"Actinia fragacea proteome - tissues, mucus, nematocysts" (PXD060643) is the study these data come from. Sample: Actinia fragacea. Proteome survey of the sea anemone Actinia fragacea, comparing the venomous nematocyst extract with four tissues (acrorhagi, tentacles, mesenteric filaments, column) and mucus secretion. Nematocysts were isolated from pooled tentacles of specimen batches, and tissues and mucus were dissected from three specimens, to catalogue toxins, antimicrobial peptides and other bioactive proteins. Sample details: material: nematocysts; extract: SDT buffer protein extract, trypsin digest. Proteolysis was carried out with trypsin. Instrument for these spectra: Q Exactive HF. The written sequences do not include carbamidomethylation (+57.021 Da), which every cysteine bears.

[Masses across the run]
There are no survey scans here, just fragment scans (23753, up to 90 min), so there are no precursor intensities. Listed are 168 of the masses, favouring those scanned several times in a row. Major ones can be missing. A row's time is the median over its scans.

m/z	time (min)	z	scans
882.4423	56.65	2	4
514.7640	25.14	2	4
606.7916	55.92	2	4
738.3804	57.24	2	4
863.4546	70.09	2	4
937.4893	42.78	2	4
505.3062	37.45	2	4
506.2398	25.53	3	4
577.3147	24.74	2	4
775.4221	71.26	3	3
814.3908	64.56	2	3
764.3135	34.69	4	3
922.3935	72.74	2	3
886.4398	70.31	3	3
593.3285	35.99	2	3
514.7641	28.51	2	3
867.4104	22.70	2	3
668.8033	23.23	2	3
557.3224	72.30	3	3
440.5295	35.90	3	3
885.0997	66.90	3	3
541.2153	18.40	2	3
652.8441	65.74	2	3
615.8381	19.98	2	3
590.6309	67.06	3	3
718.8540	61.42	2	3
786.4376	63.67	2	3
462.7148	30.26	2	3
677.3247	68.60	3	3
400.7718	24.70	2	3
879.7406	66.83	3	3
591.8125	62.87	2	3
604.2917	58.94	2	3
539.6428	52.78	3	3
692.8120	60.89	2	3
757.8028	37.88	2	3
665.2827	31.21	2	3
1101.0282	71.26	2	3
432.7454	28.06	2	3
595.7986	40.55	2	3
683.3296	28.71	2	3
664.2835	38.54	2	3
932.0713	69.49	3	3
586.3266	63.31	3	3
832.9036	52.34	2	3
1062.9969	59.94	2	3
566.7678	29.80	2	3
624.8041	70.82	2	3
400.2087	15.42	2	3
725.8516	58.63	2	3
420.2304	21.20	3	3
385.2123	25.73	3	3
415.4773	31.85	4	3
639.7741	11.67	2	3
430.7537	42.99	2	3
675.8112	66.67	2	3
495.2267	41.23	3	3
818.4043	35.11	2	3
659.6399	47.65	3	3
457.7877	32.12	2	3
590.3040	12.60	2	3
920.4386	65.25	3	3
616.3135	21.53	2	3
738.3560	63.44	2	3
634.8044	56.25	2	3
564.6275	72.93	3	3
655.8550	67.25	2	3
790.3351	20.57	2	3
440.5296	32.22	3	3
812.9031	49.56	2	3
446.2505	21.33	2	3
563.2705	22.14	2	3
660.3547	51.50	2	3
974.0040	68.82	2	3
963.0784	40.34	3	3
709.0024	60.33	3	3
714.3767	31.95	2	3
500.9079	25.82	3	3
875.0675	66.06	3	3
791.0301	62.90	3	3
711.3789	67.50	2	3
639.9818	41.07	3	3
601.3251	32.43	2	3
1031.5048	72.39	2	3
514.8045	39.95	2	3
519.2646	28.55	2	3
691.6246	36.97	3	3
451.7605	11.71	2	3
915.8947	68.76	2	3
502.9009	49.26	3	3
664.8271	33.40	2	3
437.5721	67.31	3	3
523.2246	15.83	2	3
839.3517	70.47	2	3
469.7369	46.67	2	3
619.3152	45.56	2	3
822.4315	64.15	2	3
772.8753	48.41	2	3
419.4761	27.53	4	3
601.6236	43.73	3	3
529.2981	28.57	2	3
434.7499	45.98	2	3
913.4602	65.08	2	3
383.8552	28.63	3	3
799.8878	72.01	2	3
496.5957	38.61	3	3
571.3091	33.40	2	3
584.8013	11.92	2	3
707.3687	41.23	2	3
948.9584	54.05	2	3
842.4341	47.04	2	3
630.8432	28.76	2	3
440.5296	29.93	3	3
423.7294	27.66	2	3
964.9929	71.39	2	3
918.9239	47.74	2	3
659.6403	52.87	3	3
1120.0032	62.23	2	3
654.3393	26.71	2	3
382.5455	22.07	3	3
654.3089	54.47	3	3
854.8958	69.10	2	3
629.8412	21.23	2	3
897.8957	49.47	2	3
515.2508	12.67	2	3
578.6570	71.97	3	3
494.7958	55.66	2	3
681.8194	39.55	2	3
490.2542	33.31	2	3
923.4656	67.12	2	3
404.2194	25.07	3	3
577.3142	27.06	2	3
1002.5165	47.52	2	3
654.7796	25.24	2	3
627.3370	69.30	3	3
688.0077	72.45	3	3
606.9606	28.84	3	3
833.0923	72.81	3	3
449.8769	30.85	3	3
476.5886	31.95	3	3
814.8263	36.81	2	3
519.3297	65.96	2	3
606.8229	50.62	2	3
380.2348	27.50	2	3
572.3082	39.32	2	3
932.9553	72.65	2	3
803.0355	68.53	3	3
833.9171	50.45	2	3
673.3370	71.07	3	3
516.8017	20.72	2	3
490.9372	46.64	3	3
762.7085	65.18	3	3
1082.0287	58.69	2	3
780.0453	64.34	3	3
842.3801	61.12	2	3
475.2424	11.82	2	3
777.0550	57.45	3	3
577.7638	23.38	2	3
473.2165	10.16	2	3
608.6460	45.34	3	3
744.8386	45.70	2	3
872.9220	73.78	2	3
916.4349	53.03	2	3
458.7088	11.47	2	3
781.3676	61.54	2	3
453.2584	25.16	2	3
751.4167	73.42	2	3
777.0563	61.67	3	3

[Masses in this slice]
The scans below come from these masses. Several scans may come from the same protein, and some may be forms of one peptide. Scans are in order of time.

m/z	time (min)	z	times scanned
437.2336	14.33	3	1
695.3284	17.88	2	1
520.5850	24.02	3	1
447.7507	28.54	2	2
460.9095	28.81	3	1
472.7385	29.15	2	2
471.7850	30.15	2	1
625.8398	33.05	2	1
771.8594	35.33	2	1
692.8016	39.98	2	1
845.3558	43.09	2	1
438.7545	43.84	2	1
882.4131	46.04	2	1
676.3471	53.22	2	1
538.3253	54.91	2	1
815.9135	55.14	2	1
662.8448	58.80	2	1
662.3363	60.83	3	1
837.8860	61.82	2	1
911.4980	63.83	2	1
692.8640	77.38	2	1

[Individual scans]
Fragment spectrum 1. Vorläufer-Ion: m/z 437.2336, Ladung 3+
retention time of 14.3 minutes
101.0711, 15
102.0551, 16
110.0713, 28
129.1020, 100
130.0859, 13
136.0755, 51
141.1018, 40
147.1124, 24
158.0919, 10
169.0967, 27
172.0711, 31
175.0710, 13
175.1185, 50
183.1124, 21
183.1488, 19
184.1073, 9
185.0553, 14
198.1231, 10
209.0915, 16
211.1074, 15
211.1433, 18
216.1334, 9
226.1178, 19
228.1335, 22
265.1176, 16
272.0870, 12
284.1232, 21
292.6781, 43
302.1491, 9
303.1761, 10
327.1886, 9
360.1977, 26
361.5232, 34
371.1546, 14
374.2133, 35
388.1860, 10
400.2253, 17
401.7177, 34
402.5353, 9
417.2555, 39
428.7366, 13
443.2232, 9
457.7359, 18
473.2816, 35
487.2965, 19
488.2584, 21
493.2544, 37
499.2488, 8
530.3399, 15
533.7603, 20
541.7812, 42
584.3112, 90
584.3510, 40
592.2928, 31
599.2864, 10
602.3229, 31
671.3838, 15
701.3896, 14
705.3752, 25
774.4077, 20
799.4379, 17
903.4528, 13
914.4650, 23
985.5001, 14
Interpreted peaks:
158.09 → y(1)-NH3+
175.12 → y(1)+
211.11 → b(2)-NH3+
228.13 → b(2)+
284.12 → internal PAD
361.52 → y(10)+++
371.15 → internal PADS
400.23 → y(7)++
457.74 → y(8)++
493.25 → y(9)++
499.25 → internal PADSK
541.78 → y(10)++
584.31 → y(5)+
799.44 → y(7)+
914.47 → y(8)+
985.50 → y(9)+
Proposed peptides:
1. INPADSKPNTPR, probability 0.99
Source protein: Serine/arginine-rich splicing factor 2 (LOC116296548, A0A6P8I620, Actinia tenebrosa)
Likely also present: NKYEDEINKR [z=3] - y(3)+ 417.26, y(4)+ 530.34, y(6)+ 774.41, y(7)+ 903.45

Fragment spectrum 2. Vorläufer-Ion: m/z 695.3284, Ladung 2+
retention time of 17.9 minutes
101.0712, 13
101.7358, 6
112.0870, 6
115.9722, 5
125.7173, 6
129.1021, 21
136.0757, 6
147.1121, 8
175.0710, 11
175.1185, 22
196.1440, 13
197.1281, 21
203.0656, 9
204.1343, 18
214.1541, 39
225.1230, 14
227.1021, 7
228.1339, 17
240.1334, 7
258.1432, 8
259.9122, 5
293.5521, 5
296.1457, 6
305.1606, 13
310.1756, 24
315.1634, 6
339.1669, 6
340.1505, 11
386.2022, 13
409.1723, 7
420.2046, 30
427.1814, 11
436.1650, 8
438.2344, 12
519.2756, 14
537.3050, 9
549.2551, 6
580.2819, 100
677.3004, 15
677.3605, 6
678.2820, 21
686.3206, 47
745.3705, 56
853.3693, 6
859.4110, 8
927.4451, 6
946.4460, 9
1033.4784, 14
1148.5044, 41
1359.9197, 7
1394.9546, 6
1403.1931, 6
Interpreted peaks:
101.07 → a(1)+
129.10 → y(1)-H2O+
147.11 → y(1)+
175.07 → internal SS
203.07 → internal DS
204.13 → y(2)+
214.15 → a(2)+
225.12 → b(2)-NH3+
227.10 → internal PE
315.16 → y(3)-H2O+
339.17 → b(3)-H2O+
340.15 → b(3)-NH3+
420.20 → y(4)+
427.18 → b(4)-NH3+
519.28 → y(5)+
686.32 → parent-H2O++
745.37 → y(7)+
853.37 → b(8)-H2O+
859.41 → y(8)+
946.45 → y(9)+
1033.48 → y(10)+
1148.50 → y(11)+
Proposed peptides:
1. QIDSSNPEVSEGK, probability 0.99
Source protein: Coatomer subunit alpha (LOC116294130, A0A6P8HXX5, Actinia tenebrosa)

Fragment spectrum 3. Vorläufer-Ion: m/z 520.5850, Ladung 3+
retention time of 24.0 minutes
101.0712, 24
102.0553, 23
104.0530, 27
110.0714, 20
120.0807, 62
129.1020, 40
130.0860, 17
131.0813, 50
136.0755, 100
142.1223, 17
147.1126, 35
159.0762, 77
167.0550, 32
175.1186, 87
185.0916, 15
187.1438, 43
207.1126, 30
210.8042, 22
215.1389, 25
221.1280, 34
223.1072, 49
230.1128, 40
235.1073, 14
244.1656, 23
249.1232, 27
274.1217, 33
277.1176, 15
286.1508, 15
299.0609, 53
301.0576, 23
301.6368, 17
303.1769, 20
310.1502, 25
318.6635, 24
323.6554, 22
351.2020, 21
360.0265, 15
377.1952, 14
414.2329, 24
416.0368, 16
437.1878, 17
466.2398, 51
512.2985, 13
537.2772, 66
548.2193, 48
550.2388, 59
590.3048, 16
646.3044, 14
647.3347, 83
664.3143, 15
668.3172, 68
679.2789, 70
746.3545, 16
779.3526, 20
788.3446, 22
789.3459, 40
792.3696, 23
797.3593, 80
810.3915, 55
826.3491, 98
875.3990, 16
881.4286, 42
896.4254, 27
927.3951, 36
Interpreted peaks:
101.07 → a(1)+
102.06 → E immonium
104.05 → M immonium
110.07 → H immonium
136.08 → Y immonium
175.12 → y(1)+
274.12 → b(5)-H2O++
286.15 → y(2)-NH3+
303.18 → y(2)+
323.66 → b(6)-H2O++
437.19 → b(4)+
466.24 → y(3)+
537.28 → y(4)+
548.22 → b(5)-NH3+
646.30 → b(6)-H2O+
664.31 → b(6)+
668.32 → y(5)+
746.35 → b(7)-NH3+
779.35 → y(6)-H2O+
797.36 → y(6)+
875.40 → b(8)-NH3+
896.43 → y(7)+
Proposed peptides:
1. QGNHQVVEMAYQR, probability 0.99
Source protein: Coatomer subunit alpha (LOC116294130, A0A6P8HXX5, Actinia tenebrosa)

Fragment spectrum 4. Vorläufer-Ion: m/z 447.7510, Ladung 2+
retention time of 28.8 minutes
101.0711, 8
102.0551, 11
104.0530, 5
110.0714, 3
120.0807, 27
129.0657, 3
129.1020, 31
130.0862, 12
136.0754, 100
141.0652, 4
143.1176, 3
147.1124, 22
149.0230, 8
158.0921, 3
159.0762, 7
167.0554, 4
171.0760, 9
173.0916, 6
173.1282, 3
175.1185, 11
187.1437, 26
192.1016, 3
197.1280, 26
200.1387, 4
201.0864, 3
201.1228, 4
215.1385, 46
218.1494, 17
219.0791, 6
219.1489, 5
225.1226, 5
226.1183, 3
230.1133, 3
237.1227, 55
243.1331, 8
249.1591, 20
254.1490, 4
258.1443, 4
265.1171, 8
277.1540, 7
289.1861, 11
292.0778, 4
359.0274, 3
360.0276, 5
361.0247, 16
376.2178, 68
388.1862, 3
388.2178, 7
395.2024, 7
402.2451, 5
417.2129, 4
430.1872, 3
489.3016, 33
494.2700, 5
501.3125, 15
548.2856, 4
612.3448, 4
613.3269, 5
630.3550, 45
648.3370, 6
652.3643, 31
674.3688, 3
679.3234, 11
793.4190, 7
Interpreted peaks:
102.06 → a(1)+
129.10 → y(1)-H2O+
130.09 → y(1)-NH3+
136.08 → Y immonium
141.07 → internal SA-H2O
147.11 → y(1)+
159.08 → internal SA
200.14 → y(2)-H2O+
201.12 → y(2)-NH3+
215.14 → a(2)+
218.15 → y(2)+
225.12 → b(2)-H2O+
230.11 → internal SAA
243.13 → b(2)+
249.16 → internal LY-CO
277.15 → internal LY
289.19 → y(3)+
376.22 → y(4)+
388.19 → b(3)-H2O+
489.30 → y(5)+
652.36 → y(6)+
Proposed peptides:
1. ELYISAAK, probability 0.99
Source protein: 40S ribosomal protein S7 (LOC116296372, A0A6P8HXZ5, Actinia tenebrosa)

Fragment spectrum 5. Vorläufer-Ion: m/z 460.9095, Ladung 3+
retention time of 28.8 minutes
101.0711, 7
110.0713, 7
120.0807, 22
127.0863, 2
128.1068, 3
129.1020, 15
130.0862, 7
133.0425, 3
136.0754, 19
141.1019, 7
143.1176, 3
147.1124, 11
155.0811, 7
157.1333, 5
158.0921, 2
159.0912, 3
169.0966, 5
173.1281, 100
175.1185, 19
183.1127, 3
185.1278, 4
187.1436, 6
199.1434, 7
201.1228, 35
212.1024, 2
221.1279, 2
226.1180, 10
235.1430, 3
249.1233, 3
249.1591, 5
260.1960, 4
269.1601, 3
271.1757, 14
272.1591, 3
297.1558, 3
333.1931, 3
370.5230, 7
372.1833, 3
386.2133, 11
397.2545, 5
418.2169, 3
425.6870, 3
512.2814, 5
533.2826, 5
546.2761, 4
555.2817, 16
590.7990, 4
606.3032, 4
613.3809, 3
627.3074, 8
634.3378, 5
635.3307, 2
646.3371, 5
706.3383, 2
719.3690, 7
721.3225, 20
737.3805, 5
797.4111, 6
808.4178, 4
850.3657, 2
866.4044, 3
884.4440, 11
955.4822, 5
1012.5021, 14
Interpreted peaks:
110.07 → H immonium
127.09 → internal PG-CO
129.10 → y(1)-H2O+
130.09 → y(1)-NH3+
141.10 → internal AP-CO
147.11 → y(1)+
155.08 → internal PG
169.10 → internal AP
173.13 → a(2)+
183.11 → b(2)-H2O+
201.12 → b(2)+
226.12 → internal APG
260.20 → y(2)+
272.16 → b(3)+
297.16 → internal APGA
370.52 → y(11)+++
397.25 → y(3)+
512.28 → y(4)+
546.28 → y(11)-H2O++
555.28 → y(11)++
590.80 → y(12)++
627.31 → y(5)+
797.41 → y(7)+
884.44 → y(8)+
955.48 → y(9)+
1012.50 → y(10)+
Proposed peptides:
1. TVAPGASGLDDHLK, probability 0.99
Source protein: Coatomer subunit alpha (LOC116294130, A0A6P8HXX5, Actinia tenebrosa)

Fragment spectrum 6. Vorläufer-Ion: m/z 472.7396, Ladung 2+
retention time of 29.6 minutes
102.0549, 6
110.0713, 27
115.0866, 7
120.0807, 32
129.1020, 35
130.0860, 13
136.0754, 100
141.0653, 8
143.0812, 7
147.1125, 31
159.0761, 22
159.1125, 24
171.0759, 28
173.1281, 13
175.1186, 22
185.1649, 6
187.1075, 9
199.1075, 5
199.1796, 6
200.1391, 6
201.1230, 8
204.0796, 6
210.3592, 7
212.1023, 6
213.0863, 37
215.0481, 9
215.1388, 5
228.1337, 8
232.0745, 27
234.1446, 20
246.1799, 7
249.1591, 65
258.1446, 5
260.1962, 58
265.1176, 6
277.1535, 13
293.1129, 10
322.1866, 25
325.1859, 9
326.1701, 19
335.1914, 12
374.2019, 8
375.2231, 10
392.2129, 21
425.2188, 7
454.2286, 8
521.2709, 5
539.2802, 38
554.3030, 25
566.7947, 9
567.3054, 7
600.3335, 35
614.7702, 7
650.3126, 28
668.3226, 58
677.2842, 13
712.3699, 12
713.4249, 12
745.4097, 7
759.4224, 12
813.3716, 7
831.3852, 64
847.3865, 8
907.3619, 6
Interpreted peaks:
102.05 → E immonium
120.08 → F immonium
129.10 → y(1)-H2O+
130.09 → y(1)-NH3+
136.08 → Y immonium
141.07 → internal GT-H2O
147.11 → y(1)+
159.08 → internal GT
234.14 → y(2)+
249.16 → a(2)+
265.12 → internal YE-CO
277.15 → b(2)+
293.11 → internal YE
335.19 → y(3)+
374.20 → y(4)-H2O+
392.21 → y(4)+
521.27 → y(5)-H2O+
539.28 → y(5)+
650.31 → y(6)-H2O+
668.32 → y(6)+
813.37 → y(7)-H2O+
831.39 → y(7)+
Proposed peptides:
1. IYEFGTSK, probability 0.99
Source protein: Coatomer subunit alpha (LOC116294130, A0A6P8HXX5, Actinia tenebrosa)

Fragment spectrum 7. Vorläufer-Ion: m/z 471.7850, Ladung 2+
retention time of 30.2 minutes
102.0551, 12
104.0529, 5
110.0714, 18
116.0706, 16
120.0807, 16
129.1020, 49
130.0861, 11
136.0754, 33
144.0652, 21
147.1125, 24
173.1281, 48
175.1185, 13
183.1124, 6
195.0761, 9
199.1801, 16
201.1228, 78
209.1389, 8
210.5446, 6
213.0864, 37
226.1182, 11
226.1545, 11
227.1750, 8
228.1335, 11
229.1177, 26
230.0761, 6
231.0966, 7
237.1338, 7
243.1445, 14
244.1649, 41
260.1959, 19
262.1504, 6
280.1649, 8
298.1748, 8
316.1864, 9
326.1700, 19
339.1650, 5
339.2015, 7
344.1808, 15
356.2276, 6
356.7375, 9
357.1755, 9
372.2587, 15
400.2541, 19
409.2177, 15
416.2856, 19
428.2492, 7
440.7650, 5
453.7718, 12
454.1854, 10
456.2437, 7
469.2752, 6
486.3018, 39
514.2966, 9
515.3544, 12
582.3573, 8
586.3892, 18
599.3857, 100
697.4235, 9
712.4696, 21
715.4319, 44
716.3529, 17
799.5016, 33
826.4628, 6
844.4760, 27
Interpreted peaks:
116.07 → a(1)+
129.10 → y(1)-H2O+
130.09 → y(1)-NH3+
144.07 → b(1)+
147.11 → y(1)+
213.09 → b(2)-H2O+
226.15 → y(2)-H2O+
231.10 → b(2)+
244.16 → y(2)+
316.19 → a(3)+
326.17 → b(3)-H2O+
344.18 → b(3)+
356.23 → internal LNK
356.74 → y(6)++
372.26 → y(3)+
400.25 → y(7)++
428.25 → internal SLLN
469.28 → y(4)-NH3+
486.30 → y(4)+
582.36 → y(5)-NH3+
599.39 → y(5)+
712.47 → y(6)+
799.50 → y(7)+
Proposed peptides:
1. [Acetyl]-TSLLNKPK, probability 0.99
Source protein: Small nuclear ribonucleoprotein Sm D2 (LOC116288406, A0A6P8H6S3, Actinia tenebrosa)

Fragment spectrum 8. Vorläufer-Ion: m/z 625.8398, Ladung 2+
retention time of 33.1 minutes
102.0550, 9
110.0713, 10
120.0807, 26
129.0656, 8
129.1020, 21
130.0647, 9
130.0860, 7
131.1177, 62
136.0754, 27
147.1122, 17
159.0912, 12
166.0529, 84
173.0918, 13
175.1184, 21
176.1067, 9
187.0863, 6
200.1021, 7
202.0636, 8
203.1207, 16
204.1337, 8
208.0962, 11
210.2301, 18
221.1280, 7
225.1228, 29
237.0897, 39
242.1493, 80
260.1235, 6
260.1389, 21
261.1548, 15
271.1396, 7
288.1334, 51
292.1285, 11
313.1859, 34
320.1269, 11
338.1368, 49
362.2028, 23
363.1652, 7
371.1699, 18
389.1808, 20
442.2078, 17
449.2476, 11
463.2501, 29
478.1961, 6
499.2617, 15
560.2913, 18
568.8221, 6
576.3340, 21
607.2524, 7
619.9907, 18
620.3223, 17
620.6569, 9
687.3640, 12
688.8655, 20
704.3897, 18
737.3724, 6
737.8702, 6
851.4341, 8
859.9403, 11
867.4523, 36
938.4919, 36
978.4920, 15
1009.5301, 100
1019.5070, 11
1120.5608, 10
Interpreted peaks:
129.10 → y(1)-H2O+
130.09 → y(1)-NH3+
136.08 → Y immonium
147.11 → y(1)+
204.13 → y(2)+
225.12 → b(2)-NH3+
242.15 → b(2)+
260.12 → internal TTG
261.15 → y(3)+
271.14 → internal QAA
313.19 → b(3)+
362.20 → y(4)+
363.17 → internal AYQ
463.25 → y(5)+
560.29 → y(11)-H2O++
576.33 → y(6)+
687.36 → y(7)-NH3+
704.39 → y(7)+
867.45 → y(8)+
938.49 → y(9)+
1009.53 → y(10)+
1120.56 → y(11)-NH3+
Proposed peptides:
1. LQAAYQLTTGGK, probability 0.99
Source protein: Coatomer subunit alpha (LOC116294130, A0A6P8HXX5, Actinia tenebrosa)

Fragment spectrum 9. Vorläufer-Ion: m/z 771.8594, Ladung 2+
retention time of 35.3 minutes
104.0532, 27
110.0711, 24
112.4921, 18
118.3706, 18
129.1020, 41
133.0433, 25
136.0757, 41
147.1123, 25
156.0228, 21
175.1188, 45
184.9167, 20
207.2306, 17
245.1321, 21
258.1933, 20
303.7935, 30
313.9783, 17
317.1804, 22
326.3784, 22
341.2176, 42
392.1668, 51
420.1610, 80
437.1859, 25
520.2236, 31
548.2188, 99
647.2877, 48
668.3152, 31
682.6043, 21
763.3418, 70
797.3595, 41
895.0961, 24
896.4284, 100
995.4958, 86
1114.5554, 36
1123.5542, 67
Relative to scan 3, this peptide measures about 17.03 Da lighter. Shared peaks include scan 3's y(1)+, y(5)+, y(6)+ and y(7)+. Shifted by that mass: scan 3's b(4)+ to 420.16, b(6)+ to 647.29.
Interpreted peaks:
104.05 → M immonium
110.07 → H immonium
136.08 → Y immonium
175.12 → y(1)+
392.17 → a(4)+
420.16 → b(4)+
437.19 → internal GNHQ
520.22 → a(5)+
548.22 → b(5)+
647.29 → b(6)+
668.32 → y(5)+
763.34 → parent-NH3++
797.36 → y(6)+
896.43 → y(7)+
995.50 → y(8)+
1123.55 → y(9)+
Proposed peptides:
1. [Gln->pyro-Glu]-QGNHQVVEMAYQR, probability 0.99
Source protein: Coatomer subunit alpha (LOC116294130, A0A6P8HXX5, Actinia tenebrosa)

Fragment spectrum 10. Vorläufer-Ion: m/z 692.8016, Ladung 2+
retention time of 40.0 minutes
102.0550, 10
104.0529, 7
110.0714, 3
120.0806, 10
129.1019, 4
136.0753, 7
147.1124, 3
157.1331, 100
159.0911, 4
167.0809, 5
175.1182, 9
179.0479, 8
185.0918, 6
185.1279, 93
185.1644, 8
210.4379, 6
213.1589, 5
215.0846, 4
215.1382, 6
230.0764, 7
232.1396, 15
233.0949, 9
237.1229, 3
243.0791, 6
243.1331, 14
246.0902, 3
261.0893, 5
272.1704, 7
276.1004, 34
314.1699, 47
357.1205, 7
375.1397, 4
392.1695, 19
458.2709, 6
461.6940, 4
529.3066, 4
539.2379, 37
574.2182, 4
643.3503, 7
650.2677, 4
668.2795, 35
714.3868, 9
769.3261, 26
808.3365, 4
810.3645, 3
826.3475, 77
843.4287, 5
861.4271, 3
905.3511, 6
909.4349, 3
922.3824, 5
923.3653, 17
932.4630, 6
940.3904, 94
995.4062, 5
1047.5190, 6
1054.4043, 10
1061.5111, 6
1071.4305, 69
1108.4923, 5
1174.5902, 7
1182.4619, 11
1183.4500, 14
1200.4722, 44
Interpreted peaks:
102.06 → E immonium
104.05 → M immonium
120.08 → F immonium
157.13 → a(2)+
175.12 → y(1)+
185.13 → b(2)+
215.14 → internal LE-CO
232.14 → y(2)+
233.09 → internal EM-CO
243.08 → internal EM-H2O
243.13 → internal LE
246.09 → internal MN
261.09 → internal EM
314.17 → b(3)+
375.14 → y(3)-NH3+
392.17 → y(3)+
461.69 → y(8)-H2O++
539.24 → y(4)+
650.27 → y(5)-H2O+
668.28 → y(5)+
769.33 → y(6)+
808.34 → y(7)-H2O+
826.35 → y(7)+
922.38 → y(8)-H2O+
923.37 → y(8)-NH3+
940.39 → y(8)+
1054.40 → y(9)-NH3+
1071.43 → y(9)+
1182.46 → y(10)-H2O+
1183.45 → y(10)-NH3+
1200.47 → y(10)+
Proposed peptides:
1. ALEMNGTEFCGR, probability 0.99
Source protein: Serine/arginine-rich splicing factor 2 (LOC116296548, A0A6P8I620, Actinia tenebrosa)

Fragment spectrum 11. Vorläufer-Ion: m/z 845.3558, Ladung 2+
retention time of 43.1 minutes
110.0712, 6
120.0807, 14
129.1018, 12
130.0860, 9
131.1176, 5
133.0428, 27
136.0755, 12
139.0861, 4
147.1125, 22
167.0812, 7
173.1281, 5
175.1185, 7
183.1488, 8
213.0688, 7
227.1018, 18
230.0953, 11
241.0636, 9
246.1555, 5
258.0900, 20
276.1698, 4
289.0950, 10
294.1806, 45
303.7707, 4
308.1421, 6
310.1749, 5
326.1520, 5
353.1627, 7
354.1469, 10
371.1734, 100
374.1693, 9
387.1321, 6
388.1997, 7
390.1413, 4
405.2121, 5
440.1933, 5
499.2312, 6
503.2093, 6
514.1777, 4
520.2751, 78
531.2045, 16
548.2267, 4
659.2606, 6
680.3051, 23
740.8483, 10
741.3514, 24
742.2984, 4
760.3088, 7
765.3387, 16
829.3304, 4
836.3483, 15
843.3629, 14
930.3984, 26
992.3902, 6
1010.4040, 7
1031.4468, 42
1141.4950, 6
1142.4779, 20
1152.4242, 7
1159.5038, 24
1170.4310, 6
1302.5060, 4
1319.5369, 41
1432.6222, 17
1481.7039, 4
Interpreted peaks:
120.08 → F immonium
129.10 → y(1)-H2O+
130.09 → y(1)-NH3+
133.04 → a(1)+
136.08 → Y immonium
147.11 → y(1)+
227.10 → internal PE
230.10 → a(2)+
258.09 → b(2)+
276.17 → y(2)-H2O+
289.10 → internal CQ
294.18 → y(2)+
353.16 → b(3)-H2O+
371.17 → b(3)+
374.17 → internal PEF
387.13 → internal CPE
390.14 → internal CQT
405.21 → y(3)-H2O+
499.23 → internal PLCQ
503.21 → a(4)+
520.28 → y(4)+
531.20 → b(4)+
659.26 → b(5)+
680.31 → y(5)+
742.30 → b(6)-H2O+
760.31 → b(6)+
765.34 → y(12)++
829.33 → b(7)-H2O+
836.35 → parent-H2O++
843.36 → y(6)+
930.40 → y(7)+
992.39 → b(8)-H2O+
1010.40 → b(8)+
1031.45 → y(8)+
1141.50 → y(9)-H2O+
1142.48 → y(9)-NH3+
1152.42 → b(9)-H2O+
1159.50 → y(9)+
1170.43 → b(9)+
1302.51 → y(10)-NH3+
1319.54 → y(10)+
1432.62 → y(11)+
Proposed peptides:
1. CPLCQTSYCPEFK, probability 0.99
Source protein: Coatomer subunit alpha (LOC116294130, A0A6P8HXX5, Actinia tenebrosa)

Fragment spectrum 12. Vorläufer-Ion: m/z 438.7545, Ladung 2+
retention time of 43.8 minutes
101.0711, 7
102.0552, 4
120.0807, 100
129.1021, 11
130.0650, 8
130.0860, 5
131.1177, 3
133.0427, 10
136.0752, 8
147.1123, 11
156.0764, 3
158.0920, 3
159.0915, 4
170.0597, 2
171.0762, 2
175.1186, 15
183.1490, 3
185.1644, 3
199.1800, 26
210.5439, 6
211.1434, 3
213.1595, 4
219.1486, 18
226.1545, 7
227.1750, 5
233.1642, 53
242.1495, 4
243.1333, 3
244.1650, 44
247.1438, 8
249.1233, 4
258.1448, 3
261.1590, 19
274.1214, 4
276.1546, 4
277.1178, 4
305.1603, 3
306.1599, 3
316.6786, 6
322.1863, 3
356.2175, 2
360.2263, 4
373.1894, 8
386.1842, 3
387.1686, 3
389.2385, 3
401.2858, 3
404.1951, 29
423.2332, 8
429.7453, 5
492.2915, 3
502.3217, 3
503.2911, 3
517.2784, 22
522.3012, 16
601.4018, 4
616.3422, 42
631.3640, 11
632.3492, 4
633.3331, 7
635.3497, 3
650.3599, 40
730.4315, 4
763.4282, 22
Interpreted peaks:
120.08 → F immonium
129.10 → y(1)-H2O+
130.09 → y(1)-NH3+
133.04 → C(cam) immonium
147.11 → y(1)+
185.16 → internal VI-CO
213.16 → internal VI
219.15 → internal FV-CO
226.15 → y(2)-H2O+
233.16 → a(2)+
244.17 → y(2)+
247.14 → internal FV
261.16 → b(2)+
274.12 → internal IC
360.23 → b(3)+
373.19 → internal VIC
386.18 → y(3)-H2O+
387.17 → y(3)-NH3+
404.20 → y(3)+
429.75 → parent-H2O++
517.28 → y(4)+
616.34 → y(5)+
Proposed peptides:
1. LFVICPK, probability 0.99
Source protein: RNA-binding protein 45-like (LOC116296871, A0A6P8HZZ1, Actinia tenebrosa)

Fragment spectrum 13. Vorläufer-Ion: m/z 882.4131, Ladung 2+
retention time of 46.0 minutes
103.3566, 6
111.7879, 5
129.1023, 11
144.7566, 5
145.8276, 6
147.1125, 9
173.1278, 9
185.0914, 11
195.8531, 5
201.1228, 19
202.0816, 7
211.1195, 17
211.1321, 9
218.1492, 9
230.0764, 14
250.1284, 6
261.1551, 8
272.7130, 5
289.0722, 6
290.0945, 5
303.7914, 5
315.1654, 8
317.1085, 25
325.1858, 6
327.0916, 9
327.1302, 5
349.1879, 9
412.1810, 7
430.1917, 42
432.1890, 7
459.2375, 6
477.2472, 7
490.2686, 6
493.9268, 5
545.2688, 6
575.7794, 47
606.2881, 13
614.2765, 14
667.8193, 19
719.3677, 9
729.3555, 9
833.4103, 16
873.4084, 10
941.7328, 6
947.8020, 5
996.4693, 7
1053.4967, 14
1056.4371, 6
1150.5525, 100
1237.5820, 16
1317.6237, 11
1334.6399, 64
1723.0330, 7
Interpreted peaks:
129.10 → y(1)-H2O+
147.11 → y(1)+
173.13 → a(2)+
185.09 → internal PS
201.12 → b(2)+
202.08 → internal SN
218.15 → y(2)+
230.08 → internal ND
315.17 → b(3)+
317.11 → internal SND
327.13 → internal NDP
349.19 → y(3)+
412.18 → b(4)-H2O+
430.19 → b(4)+
432.19 → internal PGYN
459.24 → y(4)-H2O+
477.25 → y(4)+
545.27 → internal PGYNI
575.78 → y(10)++
606.29 → y(5)+
614.28 → b(6)+
667.82 → y(12)++
719.37 → y(6)+
833.41 → y(7)+
873.41 → parent-H2O++
996.47 → y(8)+
1053.50 → y(9)+
1150.55 → y(10)+
1237.58 → y(11)+
1334.64 → y(12)+
Proposed peptides:
1. LSNDPSPGYNIEQMAK, probability 0.99
Source protein: N(6)-L-threonylcarbamoyladenine synthase (LOC116297440, A0A6P8I195, Actinia tenebrosa)

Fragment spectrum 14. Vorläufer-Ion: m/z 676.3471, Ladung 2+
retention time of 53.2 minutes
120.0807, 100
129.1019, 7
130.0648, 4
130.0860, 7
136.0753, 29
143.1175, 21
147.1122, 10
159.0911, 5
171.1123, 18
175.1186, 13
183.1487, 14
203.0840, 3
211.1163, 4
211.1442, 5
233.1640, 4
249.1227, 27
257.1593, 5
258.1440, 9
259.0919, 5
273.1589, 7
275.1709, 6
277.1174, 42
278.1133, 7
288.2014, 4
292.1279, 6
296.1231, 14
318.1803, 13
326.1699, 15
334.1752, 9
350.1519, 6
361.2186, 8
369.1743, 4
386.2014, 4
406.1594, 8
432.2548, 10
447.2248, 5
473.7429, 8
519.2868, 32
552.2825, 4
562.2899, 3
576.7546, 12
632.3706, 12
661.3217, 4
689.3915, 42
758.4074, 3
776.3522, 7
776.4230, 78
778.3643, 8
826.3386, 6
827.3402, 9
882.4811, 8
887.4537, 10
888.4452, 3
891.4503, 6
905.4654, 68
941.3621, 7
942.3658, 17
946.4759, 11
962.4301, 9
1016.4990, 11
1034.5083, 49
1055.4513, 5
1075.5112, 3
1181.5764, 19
Interpreted peaks: no ion series assigned
Proposed peptides: unknown

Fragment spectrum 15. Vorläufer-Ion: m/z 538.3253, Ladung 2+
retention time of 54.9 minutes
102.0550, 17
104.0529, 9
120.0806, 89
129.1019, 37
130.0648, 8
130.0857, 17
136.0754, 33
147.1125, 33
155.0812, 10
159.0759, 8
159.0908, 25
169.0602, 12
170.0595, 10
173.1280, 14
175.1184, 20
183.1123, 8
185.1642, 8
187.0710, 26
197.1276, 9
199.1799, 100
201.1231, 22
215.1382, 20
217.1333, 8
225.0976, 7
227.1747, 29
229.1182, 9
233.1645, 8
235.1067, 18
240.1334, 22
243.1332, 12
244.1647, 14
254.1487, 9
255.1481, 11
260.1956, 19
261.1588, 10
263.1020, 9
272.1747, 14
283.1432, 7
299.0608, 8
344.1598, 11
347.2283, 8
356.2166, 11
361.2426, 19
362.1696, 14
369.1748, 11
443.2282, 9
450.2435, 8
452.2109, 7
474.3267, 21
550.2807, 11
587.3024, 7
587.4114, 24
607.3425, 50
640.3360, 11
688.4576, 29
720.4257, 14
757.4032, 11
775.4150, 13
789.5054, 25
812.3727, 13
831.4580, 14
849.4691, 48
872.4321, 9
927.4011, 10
Interpreted peaks:
102.06 → E immonium
129.10 → y(1)-H2O+
130.09 → y(1)-NH3+
136.08 → Y immonium
147.11 → y(1)+
199.18 → a(2)+
227.17 → b(2)+
344.16 → internal PYT-H2O
347.23 → y(3)+
356.22 → b(3)+
362.17 → internal PYT
607.34 → y(5)+
720.43 → y(6)+
831.46 → y(7)-H2O+
849.47 → y(7)+
Proposed peptides:
1. LIELPYTVK, probability 0.99
Source protein: N(6)-L-threonylcarbamoyladenine synthase (LOC116297440, A0A6P8I195, Actinia tenebrosa)

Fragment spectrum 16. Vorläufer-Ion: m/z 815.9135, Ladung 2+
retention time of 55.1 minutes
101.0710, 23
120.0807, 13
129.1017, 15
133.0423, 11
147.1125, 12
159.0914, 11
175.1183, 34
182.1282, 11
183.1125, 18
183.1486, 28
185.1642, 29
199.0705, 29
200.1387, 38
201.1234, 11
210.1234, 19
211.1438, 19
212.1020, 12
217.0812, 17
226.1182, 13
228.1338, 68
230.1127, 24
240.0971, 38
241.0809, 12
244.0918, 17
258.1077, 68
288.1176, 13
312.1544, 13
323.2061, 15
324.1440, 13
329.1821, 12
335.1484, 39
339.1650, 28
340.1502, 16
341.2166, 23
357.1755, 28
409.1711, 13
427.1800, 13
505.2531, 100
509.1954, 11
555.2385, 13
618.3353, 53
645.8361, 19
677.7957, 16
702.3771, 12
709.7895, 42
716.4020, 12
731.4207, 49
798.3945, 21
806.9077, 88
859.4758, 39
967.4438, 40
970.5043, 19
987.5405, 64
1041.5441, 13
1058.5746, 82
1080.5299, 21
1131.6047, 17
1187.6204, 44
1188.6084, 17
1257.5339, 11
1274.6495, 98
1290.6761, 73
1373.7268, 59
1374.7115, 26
Interpreted peaks:
101.07 → a(1)+
133.04 → C(cam) immonium
175.12 → y(1)+
199.07 → internal SE-H2O
217.08 → internal SE
230.11 → a(2)+
240.10 → b(2)-H2O+
241.08 → b(2)-NH3+
258.11 → b(2)+
288.12 → internal SEA
329.18 → a(3)+
335.15 → y(2)+
339.17 → b(3)-H2O+
340.15 → b(3)-NH3+
357.18 → b(3)+
427.18 → b(4)-NH3+
505.25 → y(4)+
555.24 → b(5)-H2O+
618.34 → y(5)+
731.42 → y(6)+
806.91 → parent-H2O++
859.48 → y(7)+
970.50 → y(8)-NH3+
987.54 → y(8)+
1041.54 → y(9)-NH3+
1058.57 → y(9)+
1187.62 → y(10)+
1274.65 → y(11)+
1373.73 → y(12)+
Proposed peptides:
1. QEVSEAQQLLGICR, probability 0.99
Source protein: Coatomer subunit alpha (LOC116294130, A0A6P8HXX5, Actinia tenebrosa)

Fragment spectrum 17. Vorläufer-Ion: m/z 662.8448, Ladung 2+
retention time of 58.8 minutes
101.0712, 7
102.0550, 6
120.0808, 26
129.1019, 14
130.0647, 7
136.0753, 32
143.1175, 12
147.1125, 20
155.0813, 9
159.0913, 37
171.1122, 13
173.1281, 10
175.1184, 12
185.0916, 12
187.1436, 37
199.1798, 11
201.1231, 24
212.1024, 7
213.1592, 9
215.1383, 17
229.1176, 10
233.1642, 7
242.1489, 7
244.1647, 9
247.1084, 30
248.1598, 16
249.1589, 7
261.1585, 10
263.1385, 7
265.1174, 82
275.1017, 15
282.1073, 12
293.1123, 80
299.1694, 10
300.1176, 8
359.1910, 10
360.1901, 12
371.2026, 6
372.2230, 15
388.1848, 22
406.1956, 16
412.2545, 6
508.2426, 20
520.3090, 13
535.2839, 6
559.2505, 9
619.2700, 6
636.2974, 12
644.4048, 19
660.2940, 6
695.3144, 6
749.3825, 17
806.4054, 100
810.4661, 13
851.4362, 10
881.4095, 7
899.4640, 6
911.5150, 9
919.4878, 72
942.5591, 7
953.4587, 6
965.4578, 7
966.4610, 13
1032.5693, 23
Interpreted peaks:
101.07 → Q immonium
102.06 → a(1)+
129.10 → y(1)-H2O+
136.08 → Y immonium
143.12 → internal LG-CO
147.11 → y(1)+
171.11 → internal LG
242.15 → internal LQ
248.16 → y(2)+
265.12 → a(2)+
275.10 → b(2)-H2O+
293.11 → b(2)+
299.17 → internal GLQ
359.19 → y(3)-H2O+
388.18 → b(3)-H2O+
406.20 → b(3)+
412.25 → internal LGLQ
508.24 → y(4)+
619.27 → y(5)-NH3+
636.30 → y(5)+
749.38 → y(6)+
806.41 → y(7)+
919.49 → y(8)+
1032.57 → y(9)+
Proposed peptides:
1. EYILGLQMETK, probability 0.99
Source protein: Coatomer subunit alpha (LOC116294130, A0A6P8HXX5, Actinia tenebrosa)

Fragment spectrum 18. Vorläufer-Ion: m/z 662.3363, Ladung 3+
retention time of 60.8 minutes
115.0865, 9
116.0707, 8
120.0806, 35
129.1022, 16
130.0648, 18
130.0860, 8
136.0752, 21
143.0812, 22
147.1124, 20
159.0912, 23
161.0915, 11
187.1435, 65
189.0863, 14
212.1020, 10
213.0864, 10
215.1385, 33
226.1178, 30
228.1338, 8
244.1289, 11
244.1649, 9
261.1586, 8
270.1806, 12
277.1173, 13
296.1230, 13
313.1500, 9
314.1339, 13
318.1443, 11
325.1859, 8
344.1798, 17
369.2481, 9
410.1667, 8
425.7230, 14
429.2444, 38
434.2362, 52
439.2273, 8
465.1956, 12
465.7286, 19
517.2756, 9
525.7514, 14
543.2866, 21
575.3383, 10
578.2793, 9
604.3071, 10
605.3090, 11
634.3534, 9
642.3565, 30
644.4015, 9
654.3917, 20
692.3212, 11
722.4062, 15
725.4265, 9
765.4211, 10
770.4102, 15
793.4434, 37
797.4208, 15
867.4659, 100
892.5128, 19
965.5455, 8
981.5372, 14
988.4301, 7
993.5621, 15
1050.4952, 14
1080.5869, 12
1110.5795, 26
Interpreted peaks:
120.08 → F immonium
129.10 → y(1)-H2O+
130.09 → y(1)-NH3+
147.11 → y(1)+
161.09 → a(2)+
189.09 → b(2)+
296.12 → internal PDT-H2O
314.13 → internal PDT
318.14 → b(3)-H2O+
325.19 → internal LNP
425.72 → y(8)-NH3++
429.24 → y(4)+
434.24 → y(8)++
439.23 → internal PQVN
465.20 → b(4)+
543.29 → y(5)+
578.28 → b(5)+
642.36 → y(6)+
692.32 → b(6)+
770.41 → y(7)+
867.47 → y(8)+
988.43 → b(9)-NH3+
Proposed peptides:
1. STFELNPDTLPQVNPNAK, probability 0.98
Source protein: Coatomer subunit alpha (LOC116294130, A0A6P8HXX5, Actinia tenebrosa)
Likely also present: AATSTVAFSDLLK [z=2] - b(2)+ 143.08, b(3)+ 244.13, y(5)+ 575.34, y(6)+ 722.41, y(7)+ 793.44, y(8)+ 892.51, y(9)+ 993.56, y(10)+ 1080.59

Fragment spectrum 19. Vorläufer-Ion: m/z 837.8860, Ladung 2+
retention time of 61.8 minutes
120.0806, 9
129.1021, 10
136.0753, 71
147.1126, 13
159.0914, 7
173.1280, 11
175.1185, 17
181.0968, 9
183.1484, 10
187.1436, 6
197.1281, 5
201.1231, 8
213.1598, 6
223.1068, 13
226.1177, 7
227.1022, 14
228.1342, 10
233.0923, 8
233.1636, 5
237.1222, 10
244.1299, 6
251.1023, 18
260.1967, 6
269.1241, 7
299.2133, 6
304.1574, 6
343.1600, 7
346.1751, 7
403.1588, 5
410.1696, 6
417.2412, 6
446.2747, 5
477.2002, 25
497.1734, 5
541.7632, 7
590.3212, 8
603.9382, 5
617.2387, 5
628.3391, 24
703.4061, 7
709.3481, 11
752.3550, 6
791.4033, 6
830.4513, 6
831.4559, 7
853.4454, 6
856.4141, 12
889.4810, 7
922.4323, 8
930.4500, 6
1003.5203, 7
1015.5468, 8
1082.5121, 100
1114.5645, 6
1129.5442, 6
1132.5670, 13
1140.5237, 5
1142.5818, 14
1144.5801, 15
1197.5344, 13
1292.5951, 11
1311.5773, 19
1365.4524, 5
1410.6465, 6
Interpreted peaks:
120.08 → F immonium
136.08 → Y immonium
173.13 → internal SL-CO
175.12 → y(1)+
201.12 → internal SL
223.11 → a(2)+
227.10 → internal PE
228.13 → internal LN
233.09 → b(2)-H2O+
251.10 → b(2)+
304.16 → y(2)+
343.16 → internal LND
346.18 → b(3)-H2O+
417.24 → y(3)+
541.76 → y(8)++
709.35 → y(5)+
856.41 → y(6)+
1082.51 → y(8)+
1197.53 → y(9)+
1311.58 → y(10)+
Proposed peptides:
1. YSLNDPEFYEIER, probability 0.99
Source protein: Steroid 21-hydroxylase (LOC116287483, A0A6P8H3J2, Actinia tenebrosa)

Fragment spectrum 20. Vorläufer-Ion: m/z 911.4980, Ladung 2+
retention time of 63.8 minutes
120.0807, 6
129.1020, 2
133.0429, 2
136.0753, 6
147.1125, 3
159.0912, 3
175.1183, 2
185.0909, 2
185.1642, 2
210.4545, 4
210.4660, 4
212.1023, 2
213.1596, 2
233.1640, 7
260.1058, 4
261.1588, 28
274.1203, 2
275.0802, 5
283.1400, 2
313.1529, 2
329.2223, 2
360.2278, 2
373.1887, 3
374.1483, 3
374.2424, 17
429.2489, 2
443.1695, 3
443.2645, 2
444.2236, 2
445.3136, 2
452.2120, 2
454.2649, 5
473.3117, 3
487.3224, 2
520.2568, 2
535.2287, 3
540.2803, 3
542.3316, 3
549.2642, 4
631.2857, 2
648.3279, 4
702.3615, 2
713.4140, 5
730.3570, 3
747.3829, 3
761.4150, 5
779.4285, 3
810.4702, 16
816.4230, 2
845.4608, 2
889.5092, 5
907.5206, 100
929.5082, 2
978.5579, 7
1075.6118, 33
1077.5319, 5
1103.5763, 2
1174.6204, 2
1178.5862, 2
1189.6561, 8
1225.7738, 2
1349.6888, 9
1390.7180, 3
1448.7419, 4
Interpreted peaks:
120.08 → F immonium
129.10 → y(1)-H2O+
133.04 → C(cam) immonium
147.11 → y(1)+
185.16 → internal IV-CO
212.10 → internal NP
213.16 → internal IV
233.16 → a(2)+
260.11 → internal VC
261.16 → b(2)+
275.08 → internal CN
283.14 → internal NPA
360.23 → internal FIV
373.19 → internal IVC
374.15 → internal VCN
374.24 → b(3)+
443.17 → internal CNPA
445.31 → a(4)+
452.21 → internal PPEQ
454.26 → y(8)++
473.31 → b(4)+
487.32 → y(4)+
520.26 → internal FIVC
549.26 → internal PPPEQ
713.41 → y(6)+
730.36 → b(6)-NH3+
747.38 → b(6)+
810.47 → y(7)+
889.51 → y(8)-H2O+
907.52 → y(8)+
978.56 → y(9)+
1075.61 → y(10)+
1189.66 → y(11)+
1349.69 → y(12)+
1448.74 → y(13)+
Proposed peptides:
1. LFIVCNPAPPPEQVLK, probability 0.99
Source protein: RNA-binding protein 45-like (LOC116296871, A0A6P8HZZ1, Actinia tenebrosa)

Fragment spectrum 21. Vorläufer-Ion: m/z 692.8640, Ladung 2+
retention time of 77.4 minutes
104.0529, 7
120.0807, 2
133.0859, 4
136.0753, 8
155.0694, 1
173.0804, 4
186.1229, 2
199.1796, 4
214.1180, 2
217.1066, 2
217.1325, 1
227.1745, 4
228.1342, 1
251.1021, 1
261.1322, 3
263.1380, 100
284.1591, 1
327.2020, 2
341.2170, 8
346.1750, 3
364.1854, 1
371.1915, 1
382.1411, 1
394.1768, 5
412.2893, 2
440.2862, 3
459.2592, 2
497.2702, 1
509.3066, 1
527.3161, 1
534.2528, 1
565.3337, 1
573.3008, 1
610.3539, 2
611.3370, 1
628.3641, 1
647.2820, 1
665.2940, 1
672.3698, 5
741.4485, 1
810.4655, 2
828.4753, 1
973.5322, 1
Interpreted peaks:
104.05 → M immonium
120.08 → F immonium
136.08 → Y immonium
186.12 → internal NV-CO
199.18 → a(2)+
214.12 → internal NV
227.17 → b(2)+
228.13 → internal LN
251.10 → internal SY
263.14 → y(2)+
327.20 → internal LNV
341.22 → b(3)+
346.18 → internal LSY-H2O
364.19 → internal LSY
382.14 → internal SYM
394.18 → y(3)+
412.29 → a(4)+
440.29 → b(4)+
509.31 → b(5)-H2O+
527.32 → b(5)+
610.35 → b(6)-H2O+
611.34 → b(6)-NH3+
628.36 → b(6)+
741.45 → b(7)+
810.47 → b(8)-H2O+
828.48 → b(8)+
973.53 → b(9)-H2O+
Proposed peptides:
1. LLNVSTLSYMPF, probability 0.99
Source protein: Steroid 21-hydroxylase (LOC116287483, A0A6P8H3J2, Actinia tenebrosa)

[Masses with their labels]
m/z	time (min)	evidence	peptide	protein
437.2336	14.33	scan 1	INPADSKPNTPR	Serine/arginine-rich splicing factor 2 (A0A6P8I620)
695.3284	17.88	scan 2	QIDSSNPEVSEGK	Coatomer subunit alpha (A0A6P8HXX5)
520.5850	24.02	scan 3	QGNHQVVEMAYQR	Coatomer subunit alpha (A0A6P8HXX5)
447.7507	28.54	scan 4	ELYISAAK	40S ribosomal protein S7 (A0A6P8HXZ5)
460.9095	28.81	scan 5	TVAPGASGLDDHLK	Coatomer subunit alpha (A0A6P8HXX5)
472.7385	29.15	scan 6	IYEFGTSK	Coatomer subunit alpha (A0A6P8HXX5)
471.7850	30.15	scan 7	[Acetyl]-TSLLNKPK	Small nuclear ribonucleoprotein Sm D2 (A0A6P8H6S3)
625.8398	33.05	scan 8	LQAAYQLTTGGK	Coatomer subunit alpha (A0A6P8HXX5)
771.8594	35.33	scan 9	[Gln->pyro-Glu]-QGNHQVVEMAYQR	Coatomer subunit alpha (A0A6P8HXX5)
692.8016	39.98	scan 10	ALEMNGTEFCGR	Serine/arginine-rich splicing factor 2 (A0A6P8I620)
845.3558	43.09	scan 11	CPLCQTSYCPEFK	Coatomer subunit alpha (A0A6P8HXX5)
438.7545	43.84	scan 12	LFVICPK	RNA-binding protein 45-like (A0A6P8HZZ1)
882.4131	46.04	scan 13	LSNDPSPGYNIEQMAK	N(6)-L-threonylcarbamoyladenine synthase (A0A6P8I195)
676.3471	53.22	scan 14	not assigned	-
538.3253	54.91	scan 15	LIELPYTVK	N(6)-L-threonylcarbamoyladenine synthase (A0A6P8I195)
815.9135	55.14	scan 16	QEVSEAQQLLGICR	Coatomer subunit alpha (A0A6P8HXX5)
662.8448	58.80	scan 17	EYILGLQMETK	Coatomer subunit alpha (A0A6P8HXX5)
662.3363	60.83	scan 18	STFELNPDTLPQVNPNAK	Coatomer subunit alpha (A0A6P8HXX5)
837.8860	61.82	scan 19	YSLNDPEFYEIER	Steroid 21-hydroxylase (A0A6P8H3J2)
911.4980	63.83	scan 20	LFIVCNPAPPPEQVLK	RNA-binding protein 45-like (A0A6P8HZZ1)
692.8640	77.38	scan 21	LLNVSTLSYMPF	Steroid 21-hydroxylase (A0A6P8H3J2)

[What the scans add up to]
- Scans 1 and 10: 2 peptides of Serine/arginine-rich splicing factor 2 (LOC116296548, A0A6P8I620, Actinia tenebrosa). These scans cover residues 470-481 and 485-496 of its 655 residues.
- Scans 2, 3, 5, 6, 8, 9, 11, 16, 17 and 18: 9 peptides of Coatomer subunit alpha (LOC116294130, A0A6P8HXX5, Actinia tenebrosa). These scans cover residues 171-184, 345-352, 402-414, 687-699, 779-796, 1010-1021, 1045-1069 and 1185-1197 of its 1224 residues.
- Scans 12 and 20: 2 peptides of RNA-binding protein 45-like (LOC116296871, A0A6P8HZZ1, Actinia tenebrosa). These scans cover residues 122-128 and 405-420 of its 487 residues.
- Scans 13 and 15: 2 peptides of N(6)-L-threonylcarbamoyladenine synthase (LOC116297440, A0A6P8I195, Actinia tenebrosa). These scans cover residues 170-185 and 190-198 of its 335 residues.
- Scans 19 and 21: 2 peptides of Steroid 21-hydroxylase (LOC116287483, A0A6P8H3J2, Actinia tenebrosa). These scans cover residues 191-203 and 426-437 of its 499 residues.